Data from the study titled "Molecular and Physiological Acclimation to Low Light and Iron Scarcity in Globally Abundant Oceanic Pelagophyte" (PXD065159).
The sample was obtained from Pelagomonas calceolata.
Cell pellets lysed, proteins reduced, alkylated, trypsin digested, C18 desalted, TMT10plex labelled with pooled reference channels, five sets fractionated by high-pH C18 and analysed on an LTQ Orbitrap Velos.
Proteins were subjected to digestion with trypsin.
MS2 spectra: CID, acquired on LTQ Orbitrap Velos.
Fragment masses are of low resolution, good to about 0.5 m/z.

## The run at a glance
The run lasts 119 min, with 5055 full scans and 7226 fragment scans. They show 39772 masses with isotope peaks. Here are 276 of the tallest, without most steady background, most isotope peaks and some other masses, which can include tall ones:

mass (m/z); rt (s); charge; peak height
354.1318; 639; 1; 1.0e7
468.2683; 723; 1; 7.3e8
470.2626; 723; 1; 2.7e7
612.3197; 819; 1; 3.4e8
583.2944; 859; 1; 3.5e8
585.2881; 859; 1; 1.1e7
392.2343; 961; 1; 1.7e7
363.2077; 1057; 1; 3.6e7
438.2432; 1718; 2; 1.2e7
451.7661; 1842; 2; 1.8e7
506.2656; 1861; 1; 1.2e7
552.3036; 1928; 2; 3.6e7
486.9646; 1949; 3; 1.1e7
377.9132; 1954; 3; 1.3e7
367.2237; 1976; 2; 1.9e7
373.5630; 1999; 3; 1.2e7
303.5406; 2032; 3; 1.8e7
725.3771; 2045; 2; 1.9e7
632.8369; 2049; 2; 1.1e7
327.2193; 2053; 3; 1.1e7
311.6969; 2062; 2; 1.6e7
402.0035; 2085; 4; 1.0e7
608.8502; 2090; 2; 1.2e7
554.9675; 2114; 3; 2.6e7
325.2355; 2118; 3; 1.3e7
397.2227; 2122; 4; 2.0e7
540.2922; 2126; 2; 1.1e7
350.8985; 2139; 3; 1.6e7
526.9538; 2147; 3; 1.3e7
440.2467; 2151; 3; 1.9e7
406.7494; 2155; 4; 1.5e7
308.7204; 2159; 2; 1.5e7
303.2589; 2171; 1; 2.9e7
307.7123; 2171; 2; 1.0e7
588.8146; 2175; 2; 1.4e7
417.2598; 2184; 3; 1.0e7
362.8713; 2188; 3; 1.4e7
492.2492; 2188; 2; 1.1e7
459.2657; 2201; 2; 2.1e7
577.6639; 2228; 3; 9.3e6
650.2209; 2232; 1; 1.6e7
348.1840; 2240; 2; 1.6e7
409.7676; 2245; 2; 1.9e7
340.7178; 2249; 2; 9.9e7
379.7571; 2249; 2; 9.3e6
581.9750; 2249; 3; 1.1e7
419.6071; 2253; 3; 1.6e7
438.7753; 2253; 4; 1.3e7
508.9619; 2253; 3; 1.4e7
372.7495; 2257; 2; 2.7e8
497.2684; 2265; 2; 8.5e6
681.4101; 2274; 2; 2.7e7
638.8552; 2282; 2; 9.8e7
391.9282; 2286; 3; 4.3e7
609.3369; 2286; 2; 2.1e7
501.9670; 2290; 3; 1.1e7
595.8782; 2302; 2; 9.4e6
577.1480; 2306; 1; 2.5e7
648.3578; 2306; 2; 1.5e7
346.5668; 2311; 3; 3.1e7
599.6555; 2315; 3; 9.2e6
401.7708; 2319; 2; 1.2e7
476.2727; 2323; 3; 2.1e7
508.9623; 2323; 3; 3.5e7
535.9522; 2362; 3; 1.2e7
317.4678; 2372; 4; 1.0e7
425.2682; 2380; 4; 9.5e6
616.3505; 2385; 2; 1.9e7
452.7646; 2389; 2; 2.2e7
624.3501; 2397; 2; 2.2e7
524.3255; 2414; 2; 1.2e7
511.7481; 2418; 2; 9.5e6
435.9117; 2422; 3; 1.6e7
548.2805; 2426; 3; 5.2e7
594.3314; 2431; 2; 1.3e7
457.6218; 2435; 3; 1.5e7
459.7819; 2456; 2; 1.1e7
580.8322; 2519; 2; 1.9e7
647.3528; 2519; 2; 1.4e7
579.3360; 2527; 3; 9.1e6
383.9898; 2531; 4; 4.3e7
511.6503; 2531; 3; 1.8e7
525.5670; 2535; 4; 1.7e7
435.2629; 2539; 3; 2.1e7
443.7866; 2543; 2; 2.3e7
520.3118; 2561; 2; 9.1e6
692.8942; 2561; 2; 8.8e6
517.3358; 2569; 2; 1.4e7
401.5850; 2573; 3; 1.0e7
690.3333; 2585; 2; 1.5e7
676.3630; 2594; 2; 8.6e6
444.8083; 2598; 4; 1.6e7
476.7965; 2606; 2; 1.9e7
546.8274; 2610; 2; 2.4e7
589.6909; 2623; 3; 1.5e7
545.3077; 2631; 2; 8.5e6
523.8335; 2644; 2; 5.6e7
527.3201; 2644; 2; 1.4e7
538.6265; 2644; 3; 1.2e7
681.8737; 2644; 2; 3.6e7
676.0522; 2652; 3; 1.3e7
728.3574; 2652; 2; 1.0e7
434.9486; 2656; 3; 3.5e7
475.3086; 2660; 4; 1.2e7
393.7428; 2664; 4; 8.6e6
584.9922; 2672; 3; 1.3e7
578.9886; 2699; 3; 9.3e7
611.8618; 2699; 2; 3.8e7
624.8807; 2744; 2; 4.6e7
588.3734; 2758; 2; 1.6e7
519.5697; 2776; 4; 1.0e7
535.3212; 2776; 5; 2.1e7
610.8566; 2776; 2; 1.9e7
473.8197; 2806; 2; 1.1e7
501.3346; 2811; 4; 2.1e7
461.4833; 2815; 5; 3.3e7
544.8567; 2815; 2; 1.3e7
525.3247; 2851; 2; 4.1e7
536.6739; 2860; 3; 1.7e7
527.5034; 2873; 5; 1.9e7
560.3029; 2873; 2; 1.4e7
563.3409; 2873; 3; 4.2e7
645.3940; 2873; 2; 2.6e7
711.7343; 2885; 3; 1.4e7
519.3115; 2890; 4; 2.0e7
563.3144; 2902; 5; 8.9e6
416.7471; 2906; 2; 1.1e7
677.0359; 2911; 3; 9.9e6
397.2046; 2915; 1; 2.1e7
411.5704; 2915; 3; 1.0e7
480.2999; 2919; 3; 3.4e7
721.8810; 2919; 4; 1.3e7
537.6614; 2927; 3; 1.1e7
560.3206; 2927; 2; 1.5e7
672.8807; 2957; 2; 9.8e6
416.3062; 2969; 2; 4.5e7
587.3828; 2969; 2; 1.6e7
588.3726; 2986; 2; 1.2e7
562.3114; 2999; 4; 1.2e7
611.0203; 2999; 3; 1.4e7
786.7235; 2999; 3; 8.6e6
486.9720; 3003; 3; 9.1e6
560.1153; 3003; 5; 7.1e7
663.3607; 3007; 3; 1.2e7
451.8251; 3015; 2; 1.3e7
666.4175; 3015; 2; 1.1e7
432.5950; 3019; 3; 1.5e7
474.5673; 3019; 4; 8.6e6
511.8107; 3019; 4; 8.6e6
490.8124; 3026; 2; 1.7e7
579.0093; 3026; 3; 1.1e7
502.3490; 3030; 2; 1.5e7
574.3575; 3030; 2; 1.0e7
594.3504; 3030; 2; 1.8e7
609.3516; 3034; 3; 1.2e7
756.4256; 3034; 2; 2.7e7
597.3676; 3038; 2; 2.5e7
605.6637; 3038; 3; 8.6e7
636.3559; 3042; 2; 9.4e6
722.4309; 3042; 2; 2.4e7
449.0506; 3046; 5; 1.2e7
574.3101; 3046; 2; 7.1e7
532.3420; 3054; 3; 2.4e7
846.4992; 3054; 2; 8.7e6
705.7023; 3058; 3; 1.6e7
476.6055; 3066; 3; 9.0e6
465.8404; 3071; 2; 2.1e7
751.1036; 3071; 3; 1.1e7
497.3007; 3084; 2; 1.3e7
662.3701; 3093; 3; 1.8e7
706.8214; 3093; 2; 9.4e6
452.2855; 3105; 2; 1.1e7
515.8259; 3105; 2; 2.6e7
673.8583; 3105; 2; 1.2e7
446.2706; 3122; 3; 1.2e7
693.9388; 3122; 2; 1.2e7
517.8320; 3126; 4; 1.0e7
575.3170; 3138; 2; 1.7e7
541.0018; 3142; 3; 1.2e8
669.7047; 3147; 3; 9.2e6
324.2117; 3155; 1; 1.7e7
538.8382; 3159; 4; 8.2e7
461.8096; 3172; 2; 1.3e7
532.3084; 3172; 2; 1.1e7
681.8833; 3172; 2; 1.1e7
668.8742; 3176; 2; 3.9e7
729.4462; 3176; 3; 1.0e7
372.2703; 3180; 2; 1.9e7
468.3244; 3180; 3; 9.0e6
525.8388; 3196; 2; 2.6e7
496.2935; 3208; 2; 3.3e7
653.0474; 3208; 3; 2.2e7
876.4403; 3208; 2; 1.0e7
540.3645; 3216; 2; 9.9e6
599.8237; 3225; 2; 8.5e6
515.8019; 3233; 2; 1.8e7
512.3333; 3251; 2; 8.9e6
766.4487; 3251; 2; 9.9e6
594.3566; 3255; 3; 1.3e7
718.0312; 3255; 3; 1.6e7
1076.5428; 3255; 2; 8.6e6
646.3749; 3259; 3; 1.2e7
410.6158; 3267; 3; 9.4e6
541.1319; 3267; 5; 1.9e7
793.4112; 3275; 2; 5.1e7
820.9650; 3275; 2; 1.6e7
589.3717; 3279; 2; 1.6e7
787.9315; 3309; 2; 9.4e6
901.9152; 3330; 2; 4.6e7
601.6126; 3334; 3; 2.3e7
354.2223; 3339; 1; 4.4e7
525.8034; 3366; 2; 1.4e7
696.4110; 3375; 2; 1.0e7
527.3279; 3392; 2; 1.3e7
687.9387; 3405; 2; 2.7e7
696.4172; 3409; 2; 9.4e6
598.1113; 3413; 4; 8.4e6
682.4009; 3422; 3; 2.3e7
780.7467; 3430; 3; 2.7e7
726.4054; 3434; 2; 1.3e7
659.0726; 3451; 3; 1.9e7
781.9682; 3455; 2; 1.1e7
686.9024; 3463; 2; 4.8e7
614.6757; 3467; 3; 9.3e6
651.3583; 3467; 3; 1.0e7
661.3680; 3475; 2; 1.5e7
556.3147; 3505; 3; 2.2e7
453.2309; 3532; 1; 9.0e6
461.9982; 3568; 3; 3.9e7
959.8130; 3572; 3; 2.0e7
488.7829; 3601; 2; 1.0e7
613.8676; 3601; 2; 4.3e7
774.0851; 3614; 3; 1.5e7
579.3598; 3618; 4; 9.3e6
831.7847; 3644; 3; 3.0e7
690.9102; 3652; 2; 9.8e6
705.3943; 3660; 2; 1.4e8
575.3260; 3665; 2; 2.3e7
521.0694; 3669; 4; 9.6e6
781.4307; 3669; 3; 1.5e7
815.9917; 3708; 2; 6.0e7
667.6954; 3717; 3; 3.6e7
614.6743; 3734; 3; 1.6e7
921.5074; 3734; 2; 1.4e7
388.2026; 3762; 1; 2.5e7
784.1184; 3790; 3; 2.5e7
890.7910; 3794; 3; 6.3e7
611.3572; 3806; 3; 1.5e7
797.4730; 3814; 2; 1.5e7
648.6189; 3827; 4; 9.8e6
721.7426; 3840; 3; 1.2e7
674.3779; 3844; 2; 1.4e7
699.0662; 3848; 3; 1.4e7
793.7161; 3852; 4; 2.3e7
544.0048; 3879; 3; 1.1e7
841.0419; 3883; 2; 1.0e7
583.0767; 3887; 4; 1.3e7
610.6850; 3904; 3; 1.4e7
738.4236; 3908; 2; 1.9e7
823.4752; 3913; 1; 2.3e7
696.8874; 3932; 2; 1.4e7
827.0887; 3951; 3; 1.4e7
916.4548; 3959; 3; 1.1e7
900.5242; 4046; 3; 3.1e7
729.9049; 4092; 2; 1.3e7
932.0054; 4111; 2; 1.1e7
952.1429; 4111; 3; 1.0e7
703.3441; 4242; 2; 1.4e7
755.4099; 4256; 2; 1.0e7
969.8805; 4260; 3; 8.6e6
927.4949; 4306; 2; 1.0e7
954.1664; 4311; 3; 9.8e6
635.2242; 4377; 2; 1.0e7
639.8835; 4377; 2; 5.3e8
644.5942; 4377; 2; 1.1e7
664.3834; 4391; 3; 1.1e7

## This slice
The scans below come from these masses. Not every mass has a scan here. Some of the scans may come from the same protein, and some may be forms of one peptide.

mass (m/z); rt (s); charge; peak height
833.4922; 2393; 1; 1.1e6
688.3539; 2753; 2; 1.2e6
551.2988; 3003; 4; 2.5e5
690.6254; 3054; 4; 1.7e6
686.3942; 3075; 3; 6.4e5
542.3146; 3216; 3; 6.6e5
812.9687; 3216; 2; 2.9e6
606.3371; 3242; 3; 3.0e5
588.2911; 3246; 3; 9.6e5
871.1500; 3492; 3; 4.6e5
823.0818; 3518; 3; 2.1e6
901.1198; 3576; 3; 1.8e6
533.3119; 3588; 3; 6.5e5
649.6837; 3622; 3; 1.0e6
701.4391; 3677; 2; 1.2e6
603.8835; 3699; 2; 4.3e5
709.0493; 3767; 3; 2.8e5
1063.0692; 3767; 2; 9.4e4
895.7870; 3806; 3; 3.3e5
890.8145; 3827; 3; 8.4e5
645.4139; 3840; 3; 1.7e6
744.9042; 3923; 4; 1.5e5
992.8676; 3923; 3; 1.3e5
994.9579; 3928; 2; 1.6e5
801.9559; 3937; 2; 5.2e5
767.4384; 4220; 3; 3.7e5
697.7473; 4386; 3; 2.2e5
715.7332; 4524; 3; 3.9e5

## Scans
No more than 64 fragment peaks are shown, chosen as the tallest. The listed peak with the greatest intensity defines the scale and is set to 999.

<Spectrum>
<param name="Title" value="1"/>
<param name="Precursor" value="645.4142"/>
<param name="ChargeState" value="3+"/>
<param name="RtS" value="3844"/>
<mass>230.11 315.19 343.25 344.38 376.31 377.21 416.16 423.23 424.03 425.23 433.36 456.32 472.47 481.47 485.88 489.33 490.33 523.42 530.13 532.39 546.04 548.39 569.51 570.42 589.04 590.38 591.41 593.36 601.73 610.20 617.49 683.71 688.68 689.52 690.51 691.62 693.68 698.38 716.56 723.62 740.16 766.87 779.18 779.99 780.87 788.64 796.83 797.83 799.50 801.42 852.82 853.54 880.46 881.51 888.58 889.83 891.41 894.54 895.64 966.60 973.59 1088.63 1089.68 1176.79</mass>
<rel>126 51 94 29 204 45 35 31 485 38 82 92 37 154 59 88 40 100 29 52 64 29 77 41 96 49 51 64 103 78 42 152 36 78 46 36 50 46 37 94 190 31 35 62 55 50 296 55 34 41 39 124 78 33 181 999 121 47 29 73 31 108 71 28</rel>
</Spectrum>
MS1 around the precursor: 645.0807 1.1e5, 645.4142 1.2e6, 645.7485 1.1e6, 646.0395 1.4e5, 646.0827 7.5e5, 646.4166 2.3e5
Potential peptides: {"(+229.16)-IILFQEDK(+229.16)LK(+229.16)": 0.99}
Explained peaks: {"376.31": "y1", "489.33": "y2", "424.03": "y3++", "481.47": "y4++", "546.04": "y5++", "683.71": "y7++", "740.16": "y8++", "796.83": "y9++", "343.25": "b1", "456.32": "b2", "569.51": "b3", "716.56": "b4", "973.59": "b6", "1088.63": "b7", "723.62": "b8++", "779.99": "b9++", "315.19": "a1", "377.21": "y1 M+1", "1089.68": "b7 M+1"}

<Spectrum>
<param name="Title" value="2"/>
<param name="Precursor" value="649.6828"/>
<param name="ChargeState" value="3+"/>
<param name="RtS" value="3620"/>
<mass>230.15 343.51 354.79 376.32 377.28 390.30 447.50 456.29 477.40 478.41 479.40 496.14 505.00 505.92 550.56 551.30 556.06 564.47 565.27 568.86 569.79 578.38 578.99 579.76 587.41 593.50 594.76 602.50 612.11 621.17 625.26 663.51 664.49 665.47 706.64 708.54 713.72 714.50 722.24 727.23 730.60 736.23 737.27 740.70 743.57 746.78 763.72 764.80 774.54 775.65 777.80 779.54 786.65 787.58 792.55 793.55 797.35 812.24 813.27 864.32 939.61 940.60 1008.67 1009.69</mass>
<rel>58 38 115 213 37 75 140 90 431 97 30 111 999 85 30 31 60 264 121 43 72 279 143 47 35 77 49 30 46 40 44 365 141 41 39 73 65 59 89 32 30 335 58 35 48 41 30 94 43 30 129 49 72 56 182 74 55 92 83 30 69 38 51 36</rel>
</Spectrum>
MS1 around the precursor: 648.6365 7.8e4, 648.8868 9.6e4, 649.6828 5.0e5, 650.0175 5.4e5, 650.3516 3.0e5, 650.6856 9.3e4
Potential peptides: {"(+229.16)-LIHDANDFEWTK(+229.16)": 0.99}
Explained peaks: {"376.32": "y1", "477.40": "y2", "663.51": "y3", "792.55": "y4", "939.61": "y5", "456.29": "b2", "593.50": "b3", "708.54": "b4", "354.79": "b4++", "779.54": "b5", "390.30": "b5++", "447.50": "b6++", "1008.67": "b7", "505.00": "b7++", "578.38": "b8++", "736.23": "b10++", "786.65": "b11++", "774.54": "y4-H2O", "377.28": "y1 M+1", "478.41": "y2 M+1", "664.49": "y3 M+1", "793.55": "y4 M+1", "940.60": "y5 M+1", "1009.69": "b7 M+1"}

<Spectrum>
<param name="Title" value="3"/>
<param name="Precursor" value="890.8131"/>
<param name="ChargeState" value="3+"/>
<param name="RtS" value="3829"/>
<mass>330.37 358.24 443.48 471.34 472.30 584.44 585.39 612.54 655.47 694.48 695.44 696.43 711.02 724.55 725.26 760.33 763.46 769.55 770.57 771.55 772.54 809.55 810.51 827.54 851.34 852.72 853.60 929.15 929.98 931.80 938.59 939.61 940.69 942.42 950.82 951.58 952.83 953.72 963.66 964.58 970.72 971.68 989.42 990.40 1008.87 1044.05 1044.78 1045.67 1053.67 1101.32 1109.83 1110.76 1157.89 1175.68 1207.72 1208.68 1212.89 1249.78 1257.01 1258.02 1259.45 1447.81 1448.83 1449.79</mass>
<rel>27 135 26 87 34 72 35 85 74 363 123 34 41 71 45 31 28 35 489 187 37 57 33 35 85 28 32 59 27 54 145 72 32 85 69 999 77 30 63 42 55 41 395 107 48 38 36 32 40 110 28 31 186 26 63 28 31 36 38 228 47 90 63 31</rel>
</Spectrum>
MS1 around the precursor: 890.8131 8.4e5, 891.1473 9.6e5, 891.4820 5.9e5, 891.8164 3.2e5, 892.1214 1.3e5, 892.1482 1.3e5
Potential peptides: {"(+229.16)-QILADTVPRPPTVDEDGTTLFR": 0.99}
Explained peaks: {"694.48": "y6", "938.59": "y8", "1053.67": "y9", "1447.81": "y13", "724.55": "y13++", "851.34": "y15++", "1044.05": "y19++", "358.24": "b1", "471.34": "b2", "584.44": "b3", "655.47": "b4", "770.57": "b5", "970.72": "b7", "612.54": "b9++", "931.80": "b15++", "989.42": "b16++", "853.60": "b6-H2O", "330.37": "a1", "942.42": "y17-H2O++ or y17-NH3++", "472.30": "b2 M+1", "585.39": "b3 M+1", "695.44": "y6 M+1", "771.55": "b5 M+1", "939.61": "y8 M+1", "971.68": "b7 M+1", "1448.83": "y13 M+1"}

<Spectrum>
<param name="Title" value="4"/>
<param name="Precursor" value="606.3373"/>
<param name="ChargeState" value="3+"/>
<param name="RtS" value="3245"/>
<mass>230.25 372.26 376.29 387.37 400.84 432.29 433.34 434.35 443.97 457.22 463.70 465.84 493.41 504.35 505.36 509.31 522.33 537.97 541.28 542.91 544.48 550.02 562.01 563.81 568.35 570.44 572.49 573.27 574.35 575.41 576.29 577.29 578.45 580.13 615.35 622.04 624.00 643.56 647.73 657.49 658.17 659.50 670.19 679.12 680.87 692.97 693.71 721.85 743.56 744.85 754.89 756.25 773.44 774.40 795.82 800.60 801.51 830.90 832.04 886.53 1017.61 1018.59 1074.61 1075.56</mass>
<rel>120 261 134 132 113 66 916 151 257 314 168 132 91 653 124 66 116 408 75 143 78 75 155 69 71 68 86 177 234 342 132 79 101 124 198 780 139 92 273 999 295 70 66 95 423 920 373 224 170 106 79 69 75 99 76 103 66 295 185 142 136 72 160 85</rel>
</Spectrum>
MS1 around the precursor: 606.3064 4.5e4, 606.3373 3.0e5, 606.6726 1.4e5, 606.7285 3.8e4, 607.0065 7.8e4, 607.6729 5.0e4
Potential peptides: {"(+229.16)-HC(+57.02)VFLMGPAAAGK(+229.16)": 0.99}
Explained peaks: {"376.29": "y1", "433.34": "y2", "504.35": "y3", "575.41": "y4", "743.56": "y6", "372.26": "y6++", "800.60": "y7", "400.84": "y7++", "773.44": "b4", "387.37": "b4++", "886.53": "b5", "443.97": "b5++", "1017.61": "b6", "1074.61": "b7", "537.97": "b7++", "622.04": "b9++", "657.49": "b10++", "692.97": "b11++", "434.35": "y2 M+1", "505.36": "y3 M+1", "576.29": "y4 M+1", "801.51": "y7 M+1", "1018.59": "b6 M+1", "1075.56": "b7 M+1"}

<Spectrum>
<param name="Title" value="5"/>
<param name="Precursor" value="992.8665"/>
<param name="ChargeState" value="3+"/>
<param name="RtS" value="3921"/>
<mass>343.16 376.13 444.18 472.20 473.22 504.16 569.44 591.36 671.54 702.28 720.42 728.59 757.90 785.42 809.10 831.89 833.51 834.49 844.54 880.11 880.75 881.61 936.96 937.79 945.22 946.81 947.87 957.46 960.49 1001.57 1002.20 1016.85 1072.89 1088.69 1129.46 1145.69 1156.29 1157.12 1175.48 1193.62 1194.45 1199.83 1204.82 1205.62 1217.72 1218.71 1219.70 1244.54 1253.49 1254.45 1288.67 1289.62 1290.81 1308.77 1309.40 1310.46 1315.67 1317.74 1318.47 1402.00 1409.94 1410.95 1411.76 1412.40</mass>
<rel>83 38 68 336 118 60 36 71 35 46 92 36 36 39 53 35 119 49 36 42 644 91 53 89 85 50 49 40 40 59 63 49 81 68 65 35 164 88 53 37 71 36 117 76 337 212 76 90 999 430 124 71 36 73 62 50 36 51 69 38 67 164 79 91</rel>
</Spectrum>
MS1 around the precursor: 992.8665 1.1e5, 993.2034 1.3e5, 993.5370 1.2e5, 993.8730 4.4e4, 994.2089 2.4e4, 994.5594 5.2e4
Potential peptides: {"(+229.16)-IEPPPPDEAARELDEAAILEQSK(+229.16)": 0.99}
Explained peaks: {"591.36": "y3", "720.42": "y4", "833.51": "y5", "1088.69": "y8", "1217.72": "y9", "1001.57": "y16++", "1156.29": "y19++", "1204.82": "y20++", "1253.49": "y21++", "1317.74": "y22++", "343.16": "b1", "472.20": "b2", "569.44": "b3", "1175.48": "b9", "880.75": "b14++", "945.22": "b15++", "1072.89": "b18++", "1193.62": "b20++", "1315.67": "y10-NH3", "957.46": "b7-H2O", "473.22": "b2 M+1", "834.49": "y5 M+1"}

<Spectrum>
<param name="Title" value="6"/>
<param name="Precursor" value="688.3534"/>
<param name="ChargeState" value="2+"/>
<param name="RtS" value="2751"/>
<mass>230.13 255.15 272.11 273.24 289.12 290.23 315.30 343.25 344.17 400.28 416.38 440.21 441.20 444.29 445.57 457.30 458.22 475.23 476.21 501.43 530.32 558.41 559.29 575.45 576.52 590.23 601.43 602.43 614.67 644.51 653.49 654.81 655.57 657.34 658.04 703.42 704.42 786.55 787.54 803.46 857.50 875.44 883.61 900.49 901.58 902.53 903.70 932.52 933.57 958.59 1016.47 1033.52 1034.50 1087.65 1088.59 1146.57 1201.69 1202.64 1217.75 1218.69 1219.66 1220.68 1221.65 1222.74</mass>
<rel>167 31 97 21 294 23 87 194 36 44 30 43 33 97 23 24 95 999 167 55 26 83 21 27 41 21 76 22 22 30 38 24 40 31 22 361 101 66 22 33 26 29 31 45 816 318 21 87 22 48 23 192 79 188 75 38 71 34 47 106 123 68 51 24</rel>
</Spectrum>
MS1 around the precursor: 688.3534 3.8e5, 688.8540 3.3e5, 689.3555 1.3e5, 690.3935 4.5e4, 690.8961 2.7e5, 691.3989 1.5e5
Potential peptides: {"(+229.16)-LTGGDLDGENR": 0.99}
Explained peaks: {"289.12": "y2", "475.23": "y4", "590.23": "y5", "703.42": "y6", "875.44": "y8", "932.52": "y9", "1033.52": "y10", "343.25": "b1", "444.29": "b2", "501.43": "b3", "558.41": "b4", "786.55": "b6", "901.58": "b7", "958.59": "b8", "1087.65": "b9", "1201.69": "b10", "272.11": "y2-NH3", "400.28": "y3-H2O", "457.30": "y4-H2O", "458.22": "y4-NH3", "857.50": "y8-H2O", "1016.47": "y10-NH3", "655.57": "b5-H2O", "883.61": "b7-H2O", "315.30": "a1", "416.38": "a2", "530.32": "a4", "476.21": "y4 M+1", "559.29": "b4 M+1", "704.42": "y6 M+1", "787.54": "b6 M+1", "902.53": "b7 M+1", "933.57": "y9 M+1", "1034.50": "y10 M+1", "1088.59": "b9 M+1", "1202.64": "b10 M+1"}

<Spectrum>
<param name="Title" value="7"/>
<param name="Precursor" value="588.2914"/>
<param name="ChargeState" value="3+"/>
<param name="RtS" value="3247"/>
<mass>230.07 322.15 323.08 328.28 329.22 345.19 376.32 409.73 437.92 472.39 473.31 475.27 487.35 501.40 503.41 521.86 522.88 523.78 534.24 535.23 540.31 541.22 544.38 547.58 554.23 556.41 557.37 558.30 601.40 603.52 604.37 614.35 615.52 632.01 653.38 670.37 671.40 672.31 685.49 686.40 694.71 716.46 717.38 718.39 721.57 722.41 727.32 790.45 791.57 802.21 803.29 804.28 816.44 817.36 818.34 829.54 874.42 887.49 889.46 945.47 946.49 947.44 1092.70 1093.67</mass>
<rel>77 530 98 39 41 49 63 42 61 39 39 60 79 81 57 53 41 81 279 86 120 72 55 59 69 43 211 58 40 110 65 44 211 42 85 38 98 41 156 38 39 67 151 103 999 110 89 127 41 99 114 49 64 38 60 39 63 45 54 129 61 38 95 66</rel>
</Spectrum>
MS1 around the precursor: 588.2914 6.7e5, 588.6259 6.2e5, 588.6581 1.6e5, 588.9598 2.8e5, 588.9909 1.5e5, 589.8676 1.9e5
Potential peptides: {"(+229.16)-VGDSEVEFHPDFR": 0.99}
Explained peaks: {"322.15": "y2", "534.24": "y4", "671.40": "y5", "818.34": "y6", "409.73": "y6++", "523.78": "y8++", "632.01": "y10++", "329.22": "b1", "501.40": "b3", "717.38": "b5", "816.44": "b6", "945.47": "b7", "1092.70": "b8", "615.52": "b9++", "721.57": "b11++", "653.38": "y5-H2O", "535.23": "y4 M+1", "672.31": "y5 M+1", "817.36": "b6 M+1", "946.49": "b7 M+1", "1093.67": "b8 M+1"}

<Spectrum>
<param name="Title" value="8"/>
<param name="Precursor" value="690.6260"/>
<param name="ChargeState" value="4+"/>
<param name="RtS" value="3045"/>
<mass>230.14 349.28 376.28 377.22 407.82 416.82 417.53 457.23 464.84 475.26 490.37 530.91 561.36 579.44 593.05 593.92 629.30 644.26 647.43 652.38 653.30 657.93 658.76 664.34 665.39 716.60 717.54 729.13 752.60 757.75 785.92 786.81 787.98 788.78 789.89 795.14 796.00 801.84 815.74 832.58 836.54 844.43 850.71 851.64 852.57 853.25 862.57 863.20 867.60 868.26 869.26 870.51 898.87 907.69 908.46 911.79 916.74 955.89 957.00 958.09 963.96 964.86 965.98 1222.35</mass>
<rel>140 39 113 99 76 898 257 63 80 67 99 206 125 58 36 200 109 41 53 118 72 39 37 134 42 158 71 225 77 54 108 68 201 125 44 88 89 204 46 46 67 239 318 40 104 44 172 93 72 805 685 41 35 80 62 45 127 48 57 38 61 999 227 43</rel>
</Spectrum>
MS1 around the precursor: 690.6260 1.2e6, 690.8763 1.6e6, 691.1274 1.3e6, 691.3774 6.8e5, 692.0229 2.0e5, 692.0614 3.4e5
Potential peptides: {"(+229.16)-FLANPRQEAAENELDVSNRK(+229.16)": 0.99}
Explained peaks: {"376.28": "y1", "832.58": "y5", "416.82": "y5++", "530.91": "y7++", "652.38": "y9++", "752.60": "y11++", "787.98": "y12++", "852.57": "y13++", "916.74": "y14++", "795.14": "y19+++", "490.37": "b2", "561.36": "b3", "464.84": "b6++", "664.34": "b10++", "729.13": "b11++", "785.92": "b12++", "850.71": "b13++", "964.86": "b15++", "349.28": "a1", "647.43": "a4", "629.30": "y3-NH3 or b9++"}

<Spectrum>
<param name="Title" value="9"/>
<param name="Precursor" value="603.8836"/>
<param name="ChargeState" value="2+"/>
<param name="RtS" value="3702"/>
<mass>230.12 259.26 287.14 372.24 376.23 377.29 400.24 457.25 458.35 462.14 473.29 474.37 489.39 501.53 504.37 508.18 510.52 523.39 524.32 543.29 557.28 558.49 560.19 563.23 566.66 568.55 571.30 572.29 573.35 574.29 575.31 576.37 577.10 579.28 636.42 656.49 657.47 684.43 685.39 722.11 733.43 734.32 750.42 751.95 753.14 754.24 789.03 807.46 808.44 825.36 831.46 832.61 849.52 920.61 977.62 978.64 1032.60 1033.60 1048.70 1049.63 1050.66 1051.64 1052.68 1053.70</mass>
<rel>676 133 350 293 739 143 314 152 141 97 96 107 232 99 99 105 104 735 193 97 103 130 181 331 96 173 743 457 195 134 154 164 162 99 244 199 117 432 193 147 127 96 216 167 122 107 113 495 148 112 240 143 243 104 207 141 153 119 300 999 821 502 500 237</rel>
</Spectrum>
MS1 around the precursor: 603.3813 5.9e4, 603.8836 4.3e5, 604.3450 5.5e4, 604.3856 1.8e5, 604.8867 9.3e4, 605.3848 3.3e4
Potential peptides: {"(+229.16)-GLGNIFK(+229.16)": 0.99}
Explained peaks: {"376.23": "y1", "523.39": "y2", "636.42": "y3", "750.42": "y4", "807.46": "y5", "920.61": "y6", "287.14": "b1", "400.24": "b2", "457.25": "b3", "571.30": "b4", "684.43": "b5", "831.46": "b6", "733.43": "y4-NH3", "259.26": "a1", "372.24": "a2", "377.29": "y1 M+1", "524.32": "y2 M+1", "685.39": "b5 M+1", "808.44": "y5 M+1", "832.61": "b6 M+1"}

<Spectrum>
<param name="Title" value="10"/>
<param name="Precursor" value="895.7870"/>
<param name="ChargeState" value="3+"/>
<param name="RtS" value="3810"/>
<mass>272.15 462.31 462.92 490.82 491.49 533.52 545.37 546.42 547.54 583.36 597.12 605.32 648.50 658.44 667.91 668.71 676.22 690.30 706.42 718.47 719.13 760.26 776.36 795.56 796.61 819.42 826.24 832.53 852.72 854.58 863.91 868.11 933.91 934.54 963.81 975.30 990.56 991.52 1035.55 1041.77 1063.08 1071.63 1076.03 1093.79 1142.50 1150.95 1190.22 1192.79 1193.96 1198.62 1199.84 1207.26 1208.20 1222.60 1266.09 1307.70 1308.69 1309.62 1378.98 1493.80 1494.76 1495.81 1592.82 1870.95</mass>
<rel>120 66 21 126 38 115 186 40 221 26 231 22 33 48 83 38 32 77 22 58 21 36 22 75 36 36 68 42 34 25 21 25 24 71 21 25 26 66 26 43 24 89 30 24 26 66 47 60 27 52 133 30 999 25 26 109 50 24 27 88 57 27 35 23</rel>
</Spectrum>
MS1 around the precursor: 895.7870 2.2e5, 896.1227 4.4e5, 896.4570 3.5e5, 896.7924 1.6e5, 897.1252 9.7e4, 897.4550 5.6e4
Potential peptides: {"(+229.16)-VTDLHQGIVWGTNTDLTSMDPR": 0.99}
Explained peaks: {"272.15": "y2", "605.32": "y5", "706.42": "y6", "819.42": "y7", "934.54": "y8", "1035.55": "y9", "1307.70": "y12", "1493.80": "y13", "1592.82": "y14", "545.37": "b3", "658.44": "b4", "795.56": "b5", "462.31": "b6++", "490.82": "b7++", "1093.79": "b8", "547.54": "b8++", "1192.79": "b9", "597.12": "b9++", "1378.98": "b10", "718.47": "b11++", "826.24": "b13++", "990.56": "b16++", "546.42": "b3 M+1", "796.61": "b5 M+1", "1193.96": "b9 M+1", "1308.69": "y12 M+1", "1494.76": "y13 M+1"}

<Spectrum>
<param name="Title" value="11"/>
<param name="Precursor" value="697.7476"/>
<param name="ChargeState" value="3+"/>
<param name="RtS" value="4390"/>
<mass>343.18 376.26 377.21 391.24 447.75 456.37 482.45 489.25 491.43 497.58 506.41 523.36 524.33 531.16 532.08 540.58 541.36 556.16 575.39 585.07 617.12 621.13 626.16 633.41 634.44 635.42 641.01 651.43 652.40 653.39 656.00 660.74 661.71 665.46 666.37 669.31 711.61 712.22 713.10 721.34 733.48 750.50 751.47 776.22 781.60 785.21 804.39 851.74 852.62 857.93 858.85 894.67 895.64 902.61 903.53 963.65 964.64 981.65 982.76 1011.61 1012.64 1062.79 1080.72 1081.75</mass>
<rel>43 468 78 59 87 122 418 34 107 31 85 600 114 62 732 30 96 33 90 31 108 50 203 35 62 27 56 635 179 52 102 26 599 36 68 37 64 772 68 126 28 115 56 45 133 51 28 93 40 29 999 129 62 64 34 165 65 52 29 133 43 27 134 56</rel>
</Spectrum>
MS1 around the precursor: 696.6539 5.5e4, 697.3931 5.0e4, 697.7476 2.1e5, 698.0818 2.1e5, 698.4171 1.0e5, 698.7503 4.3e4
Potential peptides: {"(+229.16)-LIPEVLSVC(+57.02)TVQFK(+229.16)": 0.99}
Explained peaks: {"376.26": "y1", "523.36": "y2", "651.43": "y3", "750.50": "y4", "851.74": "y5", "1011.61": "y6", "656.00": "y9++", "343.18": "b1", "456.37": "b2", "781.60": "b5", "894.67": "b6", "981.65": "b7", "491.43": "b7++", "1080.72": "b8", "721.34": "b11++", "858.85": "b13++", "633.41": "y3-H2O", "634.44": "y3-NH3", "733.48": "y4-NH3", "963.65": "b7-H2O", "482.45": "b7-H2O++", "532.08": "b8-H2O++", "712.22": "b11-H2O++", "506.41": "y6++ or y2-NH3", "377.21": "y1 M+1", "524.33": "y2 M+1", "635.42": "y3-NH3 M+1", "652.40": "y3 M+1", "751.47": "y4 M+1", "852.62": "y5 M+1", "895.64": "b6 M+1", "964.64": "b7-H2O M+1", "982.76": "b7 M+1", "1012.64": "y6 M+1", "1081.75": "b8 M+1"}

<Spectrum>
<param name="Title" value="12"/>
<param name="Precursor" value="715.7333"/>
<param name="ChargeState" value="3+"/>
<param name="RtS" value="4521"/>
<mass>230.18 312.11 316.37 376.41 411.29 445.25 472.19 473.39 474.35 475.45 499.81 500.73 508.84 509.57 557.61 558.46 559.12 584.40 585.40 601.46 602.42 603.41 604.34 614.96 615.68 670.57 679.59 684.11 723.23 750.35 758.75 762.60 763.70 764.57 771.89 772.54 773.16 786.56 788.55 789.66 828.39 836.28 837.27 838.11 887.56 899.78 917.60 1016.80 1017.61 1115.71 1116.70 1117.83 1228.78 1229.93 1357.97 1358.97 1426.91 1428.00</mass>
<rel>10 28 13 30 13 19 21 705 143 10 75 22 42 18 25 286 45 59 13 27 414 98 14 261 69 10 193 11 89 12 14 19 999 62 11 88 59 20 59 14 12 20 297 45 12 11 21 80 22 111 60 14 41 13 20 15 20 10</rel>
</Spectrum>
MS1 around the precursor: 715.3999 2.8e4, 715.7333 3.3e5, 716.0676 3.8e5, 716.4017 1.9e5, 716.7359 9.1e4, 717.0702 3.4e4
Potential peptides: {"(+229.16)-ALADWTEVLESVEPK(+229.16)": 0.99}
Explained peaks: {"376.41": "y1", "473.39": "y2", "602.42": "y3", "788.55": "y5", "917.60": "y6", "786.56": "b5", "887.56": "b6", "1016.80": "b7", "508.84": "b7++", "1115.71": "b8", "558.46": "b8++", "1228.78": "b9", "614.96": "b9++", "679.59": "b10++", "723.23": "b11++", "772.54": "b12++", "837.27": "b13++", "584.40": "y3-H2O", "499.81": "b7-H2O++", "1426.91": "b11-H2O", "763.70": "b12-H2O++", "474.35": "y2 M+1", "585.40": "y3-H2O M+1", "603.41": "y3 M+1", "789.66": "y5 M+1", "1017.61": "b7 M+1", "1116.70": "b8 M+1", "1229.93": "b9 M+1", "1428.00": "b11-H2O M+1"}

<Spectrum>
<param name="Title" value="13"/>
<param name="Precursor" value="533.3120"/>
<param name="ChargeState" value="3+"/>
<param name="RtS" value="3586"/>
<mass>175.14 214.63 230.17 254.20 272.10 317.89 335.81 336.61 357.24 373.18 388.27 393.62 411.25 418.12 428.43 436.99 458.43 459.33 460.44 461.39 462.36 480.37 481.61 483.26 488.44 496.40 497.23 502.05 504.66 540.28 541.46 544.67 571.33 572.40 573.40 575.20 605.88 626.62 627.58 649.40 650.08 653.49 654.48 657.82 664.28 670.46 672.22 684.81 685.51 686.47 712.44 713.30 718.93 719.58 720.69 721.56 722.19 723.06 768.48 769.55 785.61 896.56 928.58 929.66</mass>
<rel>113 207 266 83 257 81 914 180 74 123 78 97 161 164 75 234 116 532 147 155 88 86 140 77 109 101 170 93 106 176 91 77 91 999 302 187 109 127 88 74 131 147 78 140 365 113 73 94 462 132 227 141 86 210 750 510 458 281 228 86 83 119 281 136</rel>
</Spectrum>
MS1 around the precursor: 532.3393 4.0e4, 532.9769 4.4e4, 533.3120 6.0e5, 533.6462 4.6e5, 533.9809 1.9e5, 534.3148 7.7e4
Potential peptides: {"(+229.16)-ASAILQDLERPR": 0.99}
Explained peaks: {"175.14": "y1", "272.10": "y2", "428.43": "y3", "670.46": "y5", "335.81": "y5++", "605.88": "y10++", "649.40": "y11++", "388.27": "b2", "459.33": "b3", "572.40": "b4", "685.51": "b5", "928.58": "b7", "664.28": "b10++", "712.44": "b11++", "254.20": "y2-H2O", "411.25": "y3-NH3", "768.48": "y6-NH3", "460.44": "b3 M+1", "573.40": "b4 M+1", "686.47": "b5 M+1", "769.55": "y6-NH3 M+1", "929.66": "b7 M+1"}

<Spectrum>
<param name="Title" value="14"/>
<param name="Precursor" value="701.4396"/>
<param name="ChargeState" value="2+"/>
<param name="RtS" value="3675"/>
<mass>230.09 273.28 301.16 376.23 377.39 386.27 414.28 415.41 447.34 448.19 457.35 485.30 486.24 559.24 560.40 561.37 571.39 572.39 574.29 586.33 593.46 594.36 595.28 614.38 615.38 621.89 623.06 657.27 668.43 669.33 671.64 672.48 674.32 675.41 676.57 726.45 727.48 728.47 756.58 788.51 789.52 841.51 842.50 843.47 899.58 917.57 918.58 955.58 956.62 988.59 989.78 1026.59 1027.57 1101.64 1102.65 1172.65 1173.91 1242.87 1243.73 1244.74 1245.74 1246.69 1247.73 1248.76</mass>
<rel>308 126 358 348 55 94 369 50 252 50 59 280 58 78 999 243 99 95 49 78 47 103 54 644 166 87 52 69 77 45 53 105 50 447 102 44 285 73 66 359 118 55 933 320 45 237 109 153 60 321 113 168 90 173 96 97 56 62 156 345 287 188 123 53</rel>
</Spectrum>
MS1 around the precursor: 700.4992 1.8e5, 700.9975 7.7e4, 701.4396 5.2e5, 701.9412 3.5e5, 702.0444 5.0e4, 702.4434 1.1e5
Potential peptides: {"(+229.16)-ALAEIDLAK(+229.16)": 0.99}
Explained peaks: {"376.23": "y1", "447.34": "y2", "560.40": "y3", "675.41": "y4", "788.51": "y5", "917.57": "y6", "988.59": "y7", "1101.64": "y8", "301.16": "b1", "414.28": "b2", "485.30": "b3", "614.38": "b4", "727.48": "b5", "842.50": "b6", "955.58": "b7", "1026.59": "b8", "899.58": "y6-H2O", "273.28": "a1", "386.27": "a2", "457.35": "a3", "586.33": "a4", "377.39": "y1 M+1", "415.41": "b2 M+1", "448.19": "y2 M+1", "486.24": "b3 M+1", "561.37": "y3 M+1", "615.38": "b4 M+1", "676.57": "y4 M+1", "728.47": "b5 M+1", "789.52": "y5 M+1", "843.47": "b6 M+1", "918.58": "y6 M+1", "956.62": "b7 M+1", "989.78": "y7 M+1", "1027.57": "b8 M+1", "1102.65": "y8 M+1"}

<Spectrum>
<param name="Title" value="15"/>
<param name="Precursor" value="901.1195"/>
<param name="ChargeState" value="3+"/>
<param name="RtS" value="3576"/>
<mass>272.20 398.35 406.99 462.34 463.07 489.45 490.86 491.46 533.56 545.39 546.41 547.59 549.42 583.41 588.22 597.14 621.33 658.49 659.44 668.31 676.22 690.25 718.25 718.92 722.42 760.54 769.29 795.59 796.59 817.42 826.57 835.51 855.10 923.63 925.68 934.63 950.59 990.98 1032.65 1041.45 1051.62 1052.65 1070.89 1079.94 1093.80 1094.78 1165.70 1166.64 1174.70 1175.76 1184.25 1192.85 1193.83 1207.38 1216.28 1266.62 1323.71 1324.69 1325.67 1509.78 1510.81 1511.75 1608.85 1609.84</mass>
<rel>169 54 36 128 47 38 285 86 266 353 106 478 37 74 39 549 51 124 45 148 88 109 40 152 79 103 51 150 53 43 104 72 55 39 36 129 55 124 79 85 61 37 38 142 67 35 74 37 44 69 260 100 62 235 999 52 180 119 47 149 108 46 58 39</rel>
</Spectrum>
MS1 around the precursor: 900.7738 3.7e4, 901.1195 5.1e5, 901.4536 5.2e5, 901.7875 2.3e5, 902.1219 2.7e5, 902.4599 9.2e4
Compared with scan 10, this peptide measures about 16.00 Da heavier. Shared peaks include that scan's b6++, b7++, b8, b8++, b9, b9++, b16++ and y2. Shifted by that mass: that scan's y5 to 621.33, y6 to 722.42, y7 to 835.51, y8 to 950.59, y9 to 1051.62.
Potential peptides: {"(+229.16)-VTDLHQGIVWGTNTDLTSM(+15.99)DPR": 0.99}
Explained peaks: {"272.20": "y2", "621.33": "y5", "722.42": "y6", "835.51": "y7", "950.59": "y8", "1051.62": "y9", "1165.70": "y10", "583.41": "y10++", "1266.62": "y11", "1323.71": "y12", "1509.78": "y13", "1608.85": "y14", "545.39": "b3", "658.49": "b4", "795.59": "b5", "398.35": "b5++", "923.63": "b6", "462.34": "b6++", "490.86": "b7++", "1093.80": "b8", "547.59": "b8++", "1192.85": "b9", "597.14": "b9++", "690.25": "b10++", "769.29": "b12++", "990.98": "b16++", "1041.45": "b17++", "1174.70": "b9-H2O", "1175.76": "b9-NH3", "546.41": "b3 M+1", "659.44": "b4 M+1", "796.59": "b5 M+1", "1052.65": "y9 M+1", "1094.78": "b8 M+1", "1166.64": "y10 M+1", "1193.83": "b9 M+1", "1324.69": "y12 M+1", "1510.81": "y13 M+1", "1609.84": "y14 M+1"}

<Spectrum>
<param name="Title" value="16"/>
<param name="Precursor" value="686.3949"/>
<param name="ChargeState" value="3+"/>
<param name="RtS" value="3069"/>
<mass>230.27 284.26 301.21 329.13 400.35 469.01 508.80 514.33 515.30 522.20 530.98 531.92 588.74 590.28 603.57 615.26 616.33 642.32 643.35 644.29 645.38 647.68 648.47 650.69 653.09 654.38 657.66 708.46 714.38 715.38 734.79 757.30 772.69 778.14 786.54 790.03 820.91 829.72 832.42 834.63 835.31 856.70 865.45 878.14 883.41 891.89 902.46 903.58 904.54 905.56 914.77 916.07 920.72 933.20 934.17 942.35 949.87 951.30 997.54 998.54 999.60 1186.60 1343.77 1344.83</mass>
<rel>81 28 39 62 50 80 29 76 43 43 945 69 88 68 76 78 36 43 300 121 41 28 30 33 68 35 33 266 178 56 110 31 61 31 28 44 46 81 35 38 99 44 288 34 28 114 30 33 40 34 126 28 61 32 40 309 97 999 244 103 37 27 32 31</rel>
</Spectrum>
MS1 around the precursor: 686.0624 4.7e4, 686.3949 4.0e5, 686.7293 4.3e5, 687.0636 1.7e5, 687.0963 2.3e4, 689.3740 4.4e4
Potential peptides: {"(+229.16)-VANEAPADIK(+229.16)SNLTR": 0.99}
Explained peaks: {"590.28": "y5", "530.98": "y7++", "588.74": "y8++", "1343.77": "y10", "829.72": "y13++", "329.13": "b1", "400.35": "b2", "514.33": "b3", "643.35": "b4", "714.38": "b5", "997.54": "b8", "734.79": "b10++", "778.14": "b11++", "835.31": "b12++", "891.89": "b13++", "942.35": "b14++", "301.21": "a1", "865.45": "y14++ or b7-NH3", "644.29": "b4 M+1", "715.38": "b5 M+1", "998.54": "b8 M+1", "1344.83": "y10 M+1"}

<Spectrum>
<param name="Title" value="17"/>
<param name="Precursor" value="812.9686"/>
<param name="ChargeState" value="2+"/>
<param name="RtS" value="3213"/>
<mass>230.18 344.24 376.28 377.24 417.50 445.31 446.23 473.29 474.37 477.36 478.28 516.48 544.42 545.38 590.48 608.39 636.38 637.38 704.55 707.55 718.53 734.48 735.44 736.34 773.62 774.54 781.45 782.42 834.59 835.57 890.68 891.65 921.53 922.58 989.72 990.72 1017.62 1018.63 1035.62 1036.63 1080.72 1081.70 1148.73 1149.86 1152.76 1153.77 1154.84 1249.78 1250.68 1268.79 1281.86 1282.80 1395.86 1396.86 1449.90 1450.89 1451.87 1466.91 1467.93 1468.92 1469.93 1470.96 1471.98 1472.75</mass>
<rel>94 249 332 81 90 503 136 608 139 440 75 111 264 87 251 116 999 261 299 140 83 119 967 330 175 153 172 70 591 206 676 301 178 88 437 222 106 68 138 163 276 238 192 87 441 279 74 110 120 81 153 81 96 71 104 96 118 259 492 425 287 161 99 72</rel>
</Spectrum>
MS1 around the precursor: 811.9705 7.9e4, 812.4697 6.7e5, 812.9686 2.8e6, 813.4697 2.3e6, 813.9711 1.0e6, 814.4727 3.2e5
Potential peptides: {"(+229.16)-NEYVVSNLTK(+229.16)": 0.99}
Explained peaks: {"376.28": "y1", "477.36": "y2", "590.48": "y3", "704.55": "y4", "890.68": "y6", "989.72": "y7", "1152.76": "y8", "1281.86": "y9", "344.24": "b1", "473.29": "b2", "636.38": "b3", "735.44": "b4", "834.59": "b5", "921.53": "b6", "1035.62": "b7", "1148.73": "b8", "1249.78": "b9", "718.53": "b4-NH3", "1017.62": "b7-H2O", "445.31": "a2", "608.39": "a3", "707.55": "a4", "377.24": "y1 M+1", "474.37": "b2 M+1", "478.28": "y2 M+1", "637.38": "b3 M+1", "736.34": "b4 M+1", "835.57": "b5 M+1", "891.65": "y6 M+1", "922.58": "b6 M+1", "990.72": "y7 M+1", "1149.86": "b8 M+1", "1153.77": "y8 M+1", "1282.80": "y9 M+1"}

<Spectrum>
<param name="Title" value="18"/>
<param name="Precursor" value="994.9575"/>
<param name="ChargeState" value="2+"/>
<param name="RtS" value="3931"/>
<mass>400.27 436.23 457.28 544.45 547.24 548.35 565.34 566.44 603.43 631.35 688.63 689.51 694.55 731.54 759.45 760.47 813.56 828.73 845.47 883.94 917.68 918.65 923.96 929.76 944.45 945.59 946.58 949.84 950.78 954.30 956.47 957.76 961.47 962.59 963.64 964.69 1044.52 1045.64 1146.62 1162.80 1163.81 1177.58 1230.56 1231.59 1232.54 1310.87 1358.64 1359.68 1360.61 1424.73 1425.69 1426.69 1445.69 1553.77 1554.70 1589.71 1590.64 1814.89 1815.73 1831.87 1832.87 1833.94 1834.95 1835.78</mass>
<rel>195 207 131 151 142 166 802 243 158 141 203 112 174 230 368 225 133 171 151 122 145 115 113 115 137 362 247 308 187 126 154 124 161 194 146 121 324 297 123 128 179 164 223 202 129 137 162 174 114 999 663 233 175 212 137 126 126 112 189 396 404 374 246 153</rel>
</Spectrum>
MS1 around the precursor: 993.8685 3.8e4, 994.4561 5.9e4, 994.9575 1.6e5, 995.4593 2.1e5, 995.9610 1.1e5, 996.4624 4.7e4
Potential peptides: {"(+229.16)-GLGSSGAWGC(+57.02)FDEFNR": 0.99}
Explained peaks: {"436.23": "y3", "565.34": "y4", "1044.52": "y8", "1230.56": "y9", "1358.64": "y11", "1445.69": "y12", "1589.71": "y14", "400.27": "b2", "457.28": "b3", "544.45": "b4", "631.35": "b5", "759.45": "b7", "945.59": "b8", "1424.73": "b12", "1553.77": "b13", "1814.89": "b15", "547.24": "y4-H2O", "548.35": "y4-NH3", "603.43": "a5", "731.54": "a7", "566.44": "y4 M+1", "760.47": "b7 M+1", "946.58": "b8 M+1", "1231.59": "y9 M+1", "1425.69": "b12 M+1", "1554.70": "b13 M+1", "1590.64": "y14 M+1"}

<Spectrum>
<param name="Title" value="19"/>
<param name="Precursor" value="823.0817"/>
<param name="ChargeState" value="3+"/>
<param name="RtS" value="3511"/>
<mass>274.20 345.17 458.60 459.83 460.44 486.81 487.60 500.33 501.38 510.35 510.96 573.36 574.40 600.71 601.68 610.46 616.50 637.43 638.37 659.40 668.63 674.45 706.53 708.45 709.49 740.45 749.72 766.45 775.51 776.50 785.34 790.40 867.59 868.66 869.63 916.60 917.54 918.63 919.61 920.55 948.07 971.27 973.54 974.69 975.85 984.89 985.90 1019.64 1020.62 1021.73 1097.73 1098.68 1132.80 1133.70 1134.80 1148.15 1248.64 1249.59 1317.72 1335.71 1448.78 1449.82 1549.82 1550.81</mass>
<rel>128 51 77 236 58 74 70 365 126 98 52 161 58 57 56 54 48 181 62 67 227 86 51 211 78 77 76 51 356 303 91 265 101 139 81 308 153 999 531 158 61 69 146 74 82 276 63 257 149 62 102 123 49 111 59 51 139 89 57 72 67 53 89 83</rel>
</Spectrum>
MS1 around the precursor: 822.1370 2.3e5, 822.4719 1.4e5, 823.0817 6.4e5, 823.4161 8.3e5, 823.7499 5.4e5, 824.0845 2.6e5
Potential peptides: {"(+229.16)-DIDTELGC(+57.02)DSLTPIAHPEVR": 0.99}
Explained peaks: {"274.20": "y2", "500.33": "y4", "637.43": "y5", "708.45": "y6", "918.63": "y8", "459.83": "y8++", "1019.64": "y9", "510.35": "y9++", "1132.80": "y10", "610.46": "y11++", "948.07": "y17++", "345.17": "b1", "573.36": "b3", "674.45": "b4", "973.54": "b7", "1133.70": "b8", "1248.64": "b9", "1335.71": "b10", "668.63": "b10++", "1448.78": "b11", "1549.82": "b12", "775.51": "b12++", "984.89": "b16++", "1097.73": "b18++", "766.45": "b12-H2O++", "501.38": "y4 M+1", "574.40": "b3 M+1", "638.37": "y5 M+1", "709.49": "y6 M+1", "919.61": "y8 M+1", "974.69": "b7 M+1", "1020.62": "y9 M+1", "1134.80": "b8 M+1", "1249.59": "b9 M+1", "1449.82": "b11 M+1", "1550.81": "b12 M+1"}

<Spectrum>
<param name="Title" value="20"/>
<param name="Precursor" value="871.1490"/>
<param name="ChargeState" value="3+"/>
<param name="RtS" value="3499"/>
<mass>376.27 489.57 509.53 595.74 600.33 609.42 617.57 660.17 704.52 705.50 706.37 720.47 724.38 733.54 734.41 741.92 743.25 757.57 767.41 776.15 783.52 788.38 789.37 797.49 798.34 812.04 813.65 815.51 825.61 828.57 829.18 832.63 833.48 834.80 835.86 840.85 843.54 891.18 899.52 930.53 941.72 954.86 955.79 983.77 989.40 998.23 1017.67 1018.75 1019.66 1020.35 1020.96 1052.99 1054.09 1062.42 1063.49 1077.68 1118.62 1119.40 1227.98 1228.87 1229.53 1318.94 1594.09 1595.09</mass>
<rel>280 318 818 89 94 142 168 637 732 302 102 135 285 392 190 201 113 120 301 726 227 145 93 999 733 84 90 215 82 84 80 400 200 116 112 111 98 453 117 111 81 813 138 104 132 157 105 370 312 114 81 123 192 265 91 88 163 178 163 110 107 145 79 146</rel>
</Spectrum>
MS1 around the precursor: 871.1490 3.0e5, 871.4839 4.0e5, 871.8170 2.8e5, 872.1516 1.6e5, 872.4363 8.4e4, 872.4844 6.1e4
Potential peptides: {"(+229.16)-EK(+229.16)VSDATEFQWQSQLK(+229.16)": 0.99}
Explained peaks: {"376.27": "y1", "489.57": "y2", "617.57": "y3", "704.52": "y4", "832.63": "y5", "1018.75": "y6", "1595.09": "y11", "1017.67": "b5", "509.53": "b5++", "595.74": "b7++", "1318.94": "b8", "660.17": "b8++", "733.54": "b9++", "1594.09": "b10", "797.49": "b10++", "954.86": "b12++", "998.23": "b13++", "1062.42": "b14++", "815.51": "b3 or y5-NH3", "705.50": "y4 M+1", "833.48": "y5 M+1"}

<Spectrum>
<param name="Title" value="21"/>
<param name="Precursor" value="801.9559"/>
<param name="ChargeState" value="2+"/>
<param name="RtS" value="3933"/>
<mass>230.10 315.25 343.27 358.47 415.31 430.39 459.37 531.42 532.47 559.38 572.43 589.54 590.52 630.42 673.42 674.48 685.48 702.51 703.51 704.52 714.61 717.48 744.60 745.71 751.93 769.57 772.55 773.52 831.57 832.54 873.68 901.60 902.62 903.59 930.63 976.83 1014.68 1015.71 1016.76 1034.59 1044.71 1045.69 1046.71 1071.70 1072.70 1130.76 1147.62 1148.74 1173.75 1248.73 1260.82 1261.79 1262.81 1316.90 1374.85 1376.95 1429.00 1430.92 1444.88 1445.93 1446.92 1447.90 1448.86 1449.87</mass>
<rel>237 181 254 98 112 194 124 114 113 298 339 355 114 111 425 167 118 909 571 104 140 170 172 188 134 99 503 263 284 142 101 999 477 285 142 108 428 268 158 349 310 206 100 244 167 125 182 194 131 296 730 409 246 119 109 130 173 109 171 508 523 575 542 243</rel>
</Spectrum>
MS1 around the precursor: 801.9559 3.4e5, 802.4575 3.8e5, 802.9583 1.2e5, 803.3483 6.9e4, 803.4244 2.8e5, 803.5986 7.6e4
Potential peptides: {"(+229.16)-ISENVEIGPFLR": 0.99}
Explained peaks: {"532.47": "y4", "589.54": "y5", "702.51": "y6", "831.57": "y7", "930.63": "y8", "1044.71": "y9", "1173.75": "y10", "1260.82": "y11", "343.27": "b1", "430.39": "b2", "559.38": "b3", "673.42": "b4", "772.55": "b5", "901.60": "b6", "1014.68": "b7", "1071.70": "b8", "1429.00": "b11", "572.43": "y5-NH3", "685.48": "y6-NH3", "315.25": "a1", "531.42": "a3", "744.60": "a5", "590.52": "y5 M+1", "674.48": "b4 M+1", "773.52": "b5 M+1", "832.54": "y7 M+1", "902.62": "b6 M+1", "1015.71": "b7 M+1", "1045.69": "y9 M+1", "1072.70": "b8 M+1", "1261.79": "y11 M+1"}

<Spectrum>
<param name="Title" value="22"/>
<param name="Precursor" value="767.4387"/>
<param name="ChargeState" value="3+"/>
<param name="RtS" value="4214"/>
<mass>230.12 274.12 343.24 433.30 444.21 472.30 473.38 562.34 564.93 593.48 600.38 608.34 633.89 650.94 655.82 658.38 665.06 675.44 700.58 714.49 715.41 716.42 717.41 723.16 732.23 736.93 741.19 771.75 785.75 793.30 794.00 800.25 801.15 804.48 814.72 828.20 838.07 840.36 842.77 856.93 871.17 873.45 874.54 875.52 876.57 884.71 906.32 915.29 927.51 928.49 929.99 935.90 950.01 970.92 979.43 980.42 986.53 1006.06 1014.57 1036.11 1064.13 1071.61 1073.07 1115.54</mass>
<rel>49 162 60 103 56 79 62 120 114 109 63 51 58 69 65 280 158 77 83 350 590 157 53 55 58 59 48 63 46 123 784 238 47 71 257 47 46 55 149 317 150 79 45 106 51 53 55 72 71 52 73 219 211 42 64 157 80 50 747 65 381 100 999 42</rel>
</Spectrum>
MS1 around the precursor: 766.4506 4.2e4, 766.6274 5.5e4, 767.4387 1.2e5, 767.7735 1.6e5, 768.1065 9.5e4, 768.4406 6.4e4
Potential peptides: {"(+229.16)-IEQDIK(+229.16)EINGIWEVR": 0.99}
Explained peaks: {"274.12": "y2", "873.45": "y7", "986.53": "y8", "1115.54": "y9", "736.93": "y10++", "793.30": "y11++", "915.29": "y13++", "343.24": "b1", "472.30": "b2", "600.38": "b3", "715.41": "b4", "593.48": "b6++", "658.38": "b7++", "714.49": "b8++", "771.75": "b9++", "800.25": "b10++", "856.93": "b11++", "950.01": "b12++", "444.21": "a2", "716.42": "b4 M+1", "874.54": "y7 M+1"}

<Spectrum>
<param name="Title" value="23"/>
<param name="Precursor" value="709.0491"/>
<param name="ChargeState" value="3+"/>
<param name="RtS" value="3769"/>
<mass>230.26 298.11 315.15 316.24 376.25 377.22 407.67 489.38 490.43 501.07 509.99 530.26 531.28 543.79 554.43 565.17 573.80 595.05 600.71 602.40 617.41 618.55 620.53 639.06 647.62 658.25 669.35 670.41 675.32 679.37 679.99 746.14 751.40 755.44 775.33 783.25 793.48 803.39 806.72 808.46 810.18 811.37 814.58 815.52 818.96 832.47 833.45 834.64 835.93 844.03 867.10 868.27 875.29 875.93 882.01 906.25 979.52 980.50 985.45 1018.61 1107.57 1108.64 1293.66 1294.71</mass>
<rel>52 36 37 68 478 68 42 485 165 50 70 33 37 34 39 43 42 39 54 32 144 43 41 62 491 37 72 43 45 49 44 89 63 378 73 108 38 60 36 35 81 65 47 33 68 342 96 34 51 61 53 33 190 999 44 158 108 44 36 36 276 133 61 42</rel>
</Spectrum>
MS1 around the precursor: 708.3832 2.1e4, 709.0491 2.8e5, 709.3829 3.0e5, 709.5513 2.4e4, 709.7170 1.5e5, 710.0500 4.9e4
Relative to scan 20, the neutral mass is about 486.30 Da lighter. Shared peaks include that scan's y1, y2, y3 and y6. Moved by the same mass, divided by the ion's charge: that scan's b5 to 531.28 (b3 here), b10 to 1107.57 (b8 here), b10++ to 554.43 (b8++ here), b14++ to 818.96 (b12++ here).
Potential peptides: {"(+229.16)-VSDATEFQWQSQLK(+229.16)": 0.99}
Explained peaks: {"376.25": "y1", "489.38": "y2", "617.41": "y3", "1018.61": "y6", "573.80": "y7++", "531.28": "b3", "602.40": "b4", "979.52": "b7", "1107.57": "b8", "554.43": "b8++", "818.96": "b12++", "875.93": "b13++", "746.14": "b11-H2O++", "810.18": "b12-H2O++", "647.62": "y8++ or b9++", "832.47": "b6 or y5", "377.22": "y1 M+1", "618.55": "y3 M+1", "980.50": "b7 M+1", "1108.64": "b8 M+1"}

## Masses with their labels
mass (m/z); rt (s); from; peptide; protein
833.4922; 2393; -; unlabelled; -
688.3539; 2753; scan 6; (+229.16)-LTGGDLDGENR; Uncharacterized protein (A0A8J2X268)
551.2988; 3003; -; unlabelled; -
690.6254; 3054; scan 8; (+229.16)-FLANPRQEAAENELDVSNRK(+229.16); NAD-dependent epimerase/dehydratase domain-containing protein (A0A7S4A1T3)
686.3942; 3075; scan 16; (+229.16)-VANEAPADIK(+229.16)SNLTR; Uncharacterized protein (A0A8J2X268)
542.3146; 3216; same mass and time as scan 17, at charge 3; (+229.16)-NEYVVSNLTK(+229.16); Uncharacterized protein (A0A7S3ZMG6)
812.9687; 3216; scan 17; (+229.16)-NEYVVSNLTK(+229.16); Uncharacterized protein (A0A7S3ZMG6)
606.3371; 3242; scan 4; (+229.16)-HC(+57.02)VFLMGPAAAGK(+229.16); Uncharacterized protein (A0A8J2X268)
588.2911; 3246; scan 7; (+229.16)-VGDSEVEFHPDFR; Uncharacterized protein (A0A8J2X268)
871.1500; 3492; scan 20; (+229.16)-EK(+229.16)VSDATEFQWQSQLK(+229.16); Uncharacterized protein (A0A8J2X268)
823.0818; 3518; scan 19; (+229.16)-DIDTELGC(+57.02)DSLTPIAHPEVR; NAD-dependent epimerase/dehydratase domain-containing protein (A0A7S4A1T3)
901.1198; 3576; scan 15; (+229.16)-VTDLHQGIVWGTNTDLTSM(+15.99)DPR; NAD-dependent epimerase/dehydratase domain-containing protein (A0A7S4A1T3)
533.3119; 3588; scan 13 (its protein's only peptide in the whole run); (+229.16)-ASAILQDLERPR; Ribosome biogenesis regulatory protein (A0A7S4ECG7) (rests on one peptide)
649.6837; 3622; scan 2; (+229.16)-LIHDANDFEWTK(+229.16); Uncharacterized protein (A0A8J2SYB8)
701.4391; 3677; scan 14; (+229.16)-ALAEIDLAK(+229.16); Uncharacterized protein (A0A8J2SYB8)
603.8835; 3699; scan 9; (+229.16)-GLGNIFK(+229.16); Uncharacterized protein (A0A8J2X268)
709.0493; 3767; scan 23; (+229.16)-VSDATEFQWQSQLK(+229.16); Uncharacterized protein (A0A8J2X268)
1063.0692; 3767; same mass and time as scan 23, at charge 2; (+229.16)-VSDATEFQWQSQLK(+229.16); Uncharacterized protein (A0A8J2X268)
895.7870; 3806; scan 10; (+229.16)-VTDLHQGIVWGTNTDLTSMDPR; NAD-dependent epimerase/dehydratase domain-containing protein (A0A7S4A1T3)
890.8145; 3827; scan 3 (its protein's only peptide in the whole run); (+229.16)-QILADTVPRPPTVDEDGTTLFR; Uncharacterized protein (A0A7S4ED58) (rests on one peptide)
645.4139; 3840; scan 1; (+229.16)-IILFQEDK(+229.16)LK(+229.16); Uncharacterized protein (A0A8J2SYB8)
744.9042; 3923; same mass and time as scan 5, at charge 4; (+229.16)-IEPPPPDEAARELDEAAILEQSK(+229.16); Uncharacterized protein (A0A8J2X268)
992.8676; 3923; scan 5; (+229.16)-IEPPPPDEAARELDEAAILEQSK(+229.16); Uncharacterized protein (A0A8J2X268)
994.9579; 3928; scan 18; (+229.16)-GLGSSGAWGC(+57.02)FDEFNR; Uncharacterized protein (A0A8J2X268)
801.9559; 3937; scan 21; (+229.16)-ISENVEIGPFLR; Uncharacterized protein (A0A8J2SYB8)
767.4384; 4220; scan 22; (+229.16)-IEQDIK(+229.16)EINGIWEVR; Uncharacterized protein (A0A8J2SYB8)
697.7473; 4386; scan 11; (+229.16)-LIPEVLSVC(+57.02)TVQFK(+229.16); Uncharacterized protein (A0A8J2X268)
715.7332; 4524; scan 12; (+229.16)-ALADWTEVLESVEPK(+229.16); Uncharacterized protein (A0A8J2X268)

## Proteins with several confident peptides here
- Scans 1, 2, 14, 21 and 22: 5 peptides of Uncharacterized protein (PECAL_4P26480, A0A8J2SYB8). These scans cover residues 731-740, 1445-1459, 1816-1827, 3223-3231 and 3956-3967 of its 4635 residues.
- Scans 4, 5, 6, 7, 9, 11, 12, 16, 18, 20 and 23: 11 peptides of Uncharacterized protein (PECAL_3P12240, A0A8J2X268). These scans cover residues 503-525, 720-734, 1313-1323, 1346-1361, 1482-1518, 1723-1735, 3165-3177 and 3670-3684 of its 4191 residues.
- Scans 8, 10, 15 and 19: 3 peptides of NAD-dependent epimerase/dehydratase domain-containing protein (PCAL00307_LOCUS16450, A0A7S4A1T3). These scans cover residues 76-95, 246-267 and 360-379 of its 448 residues.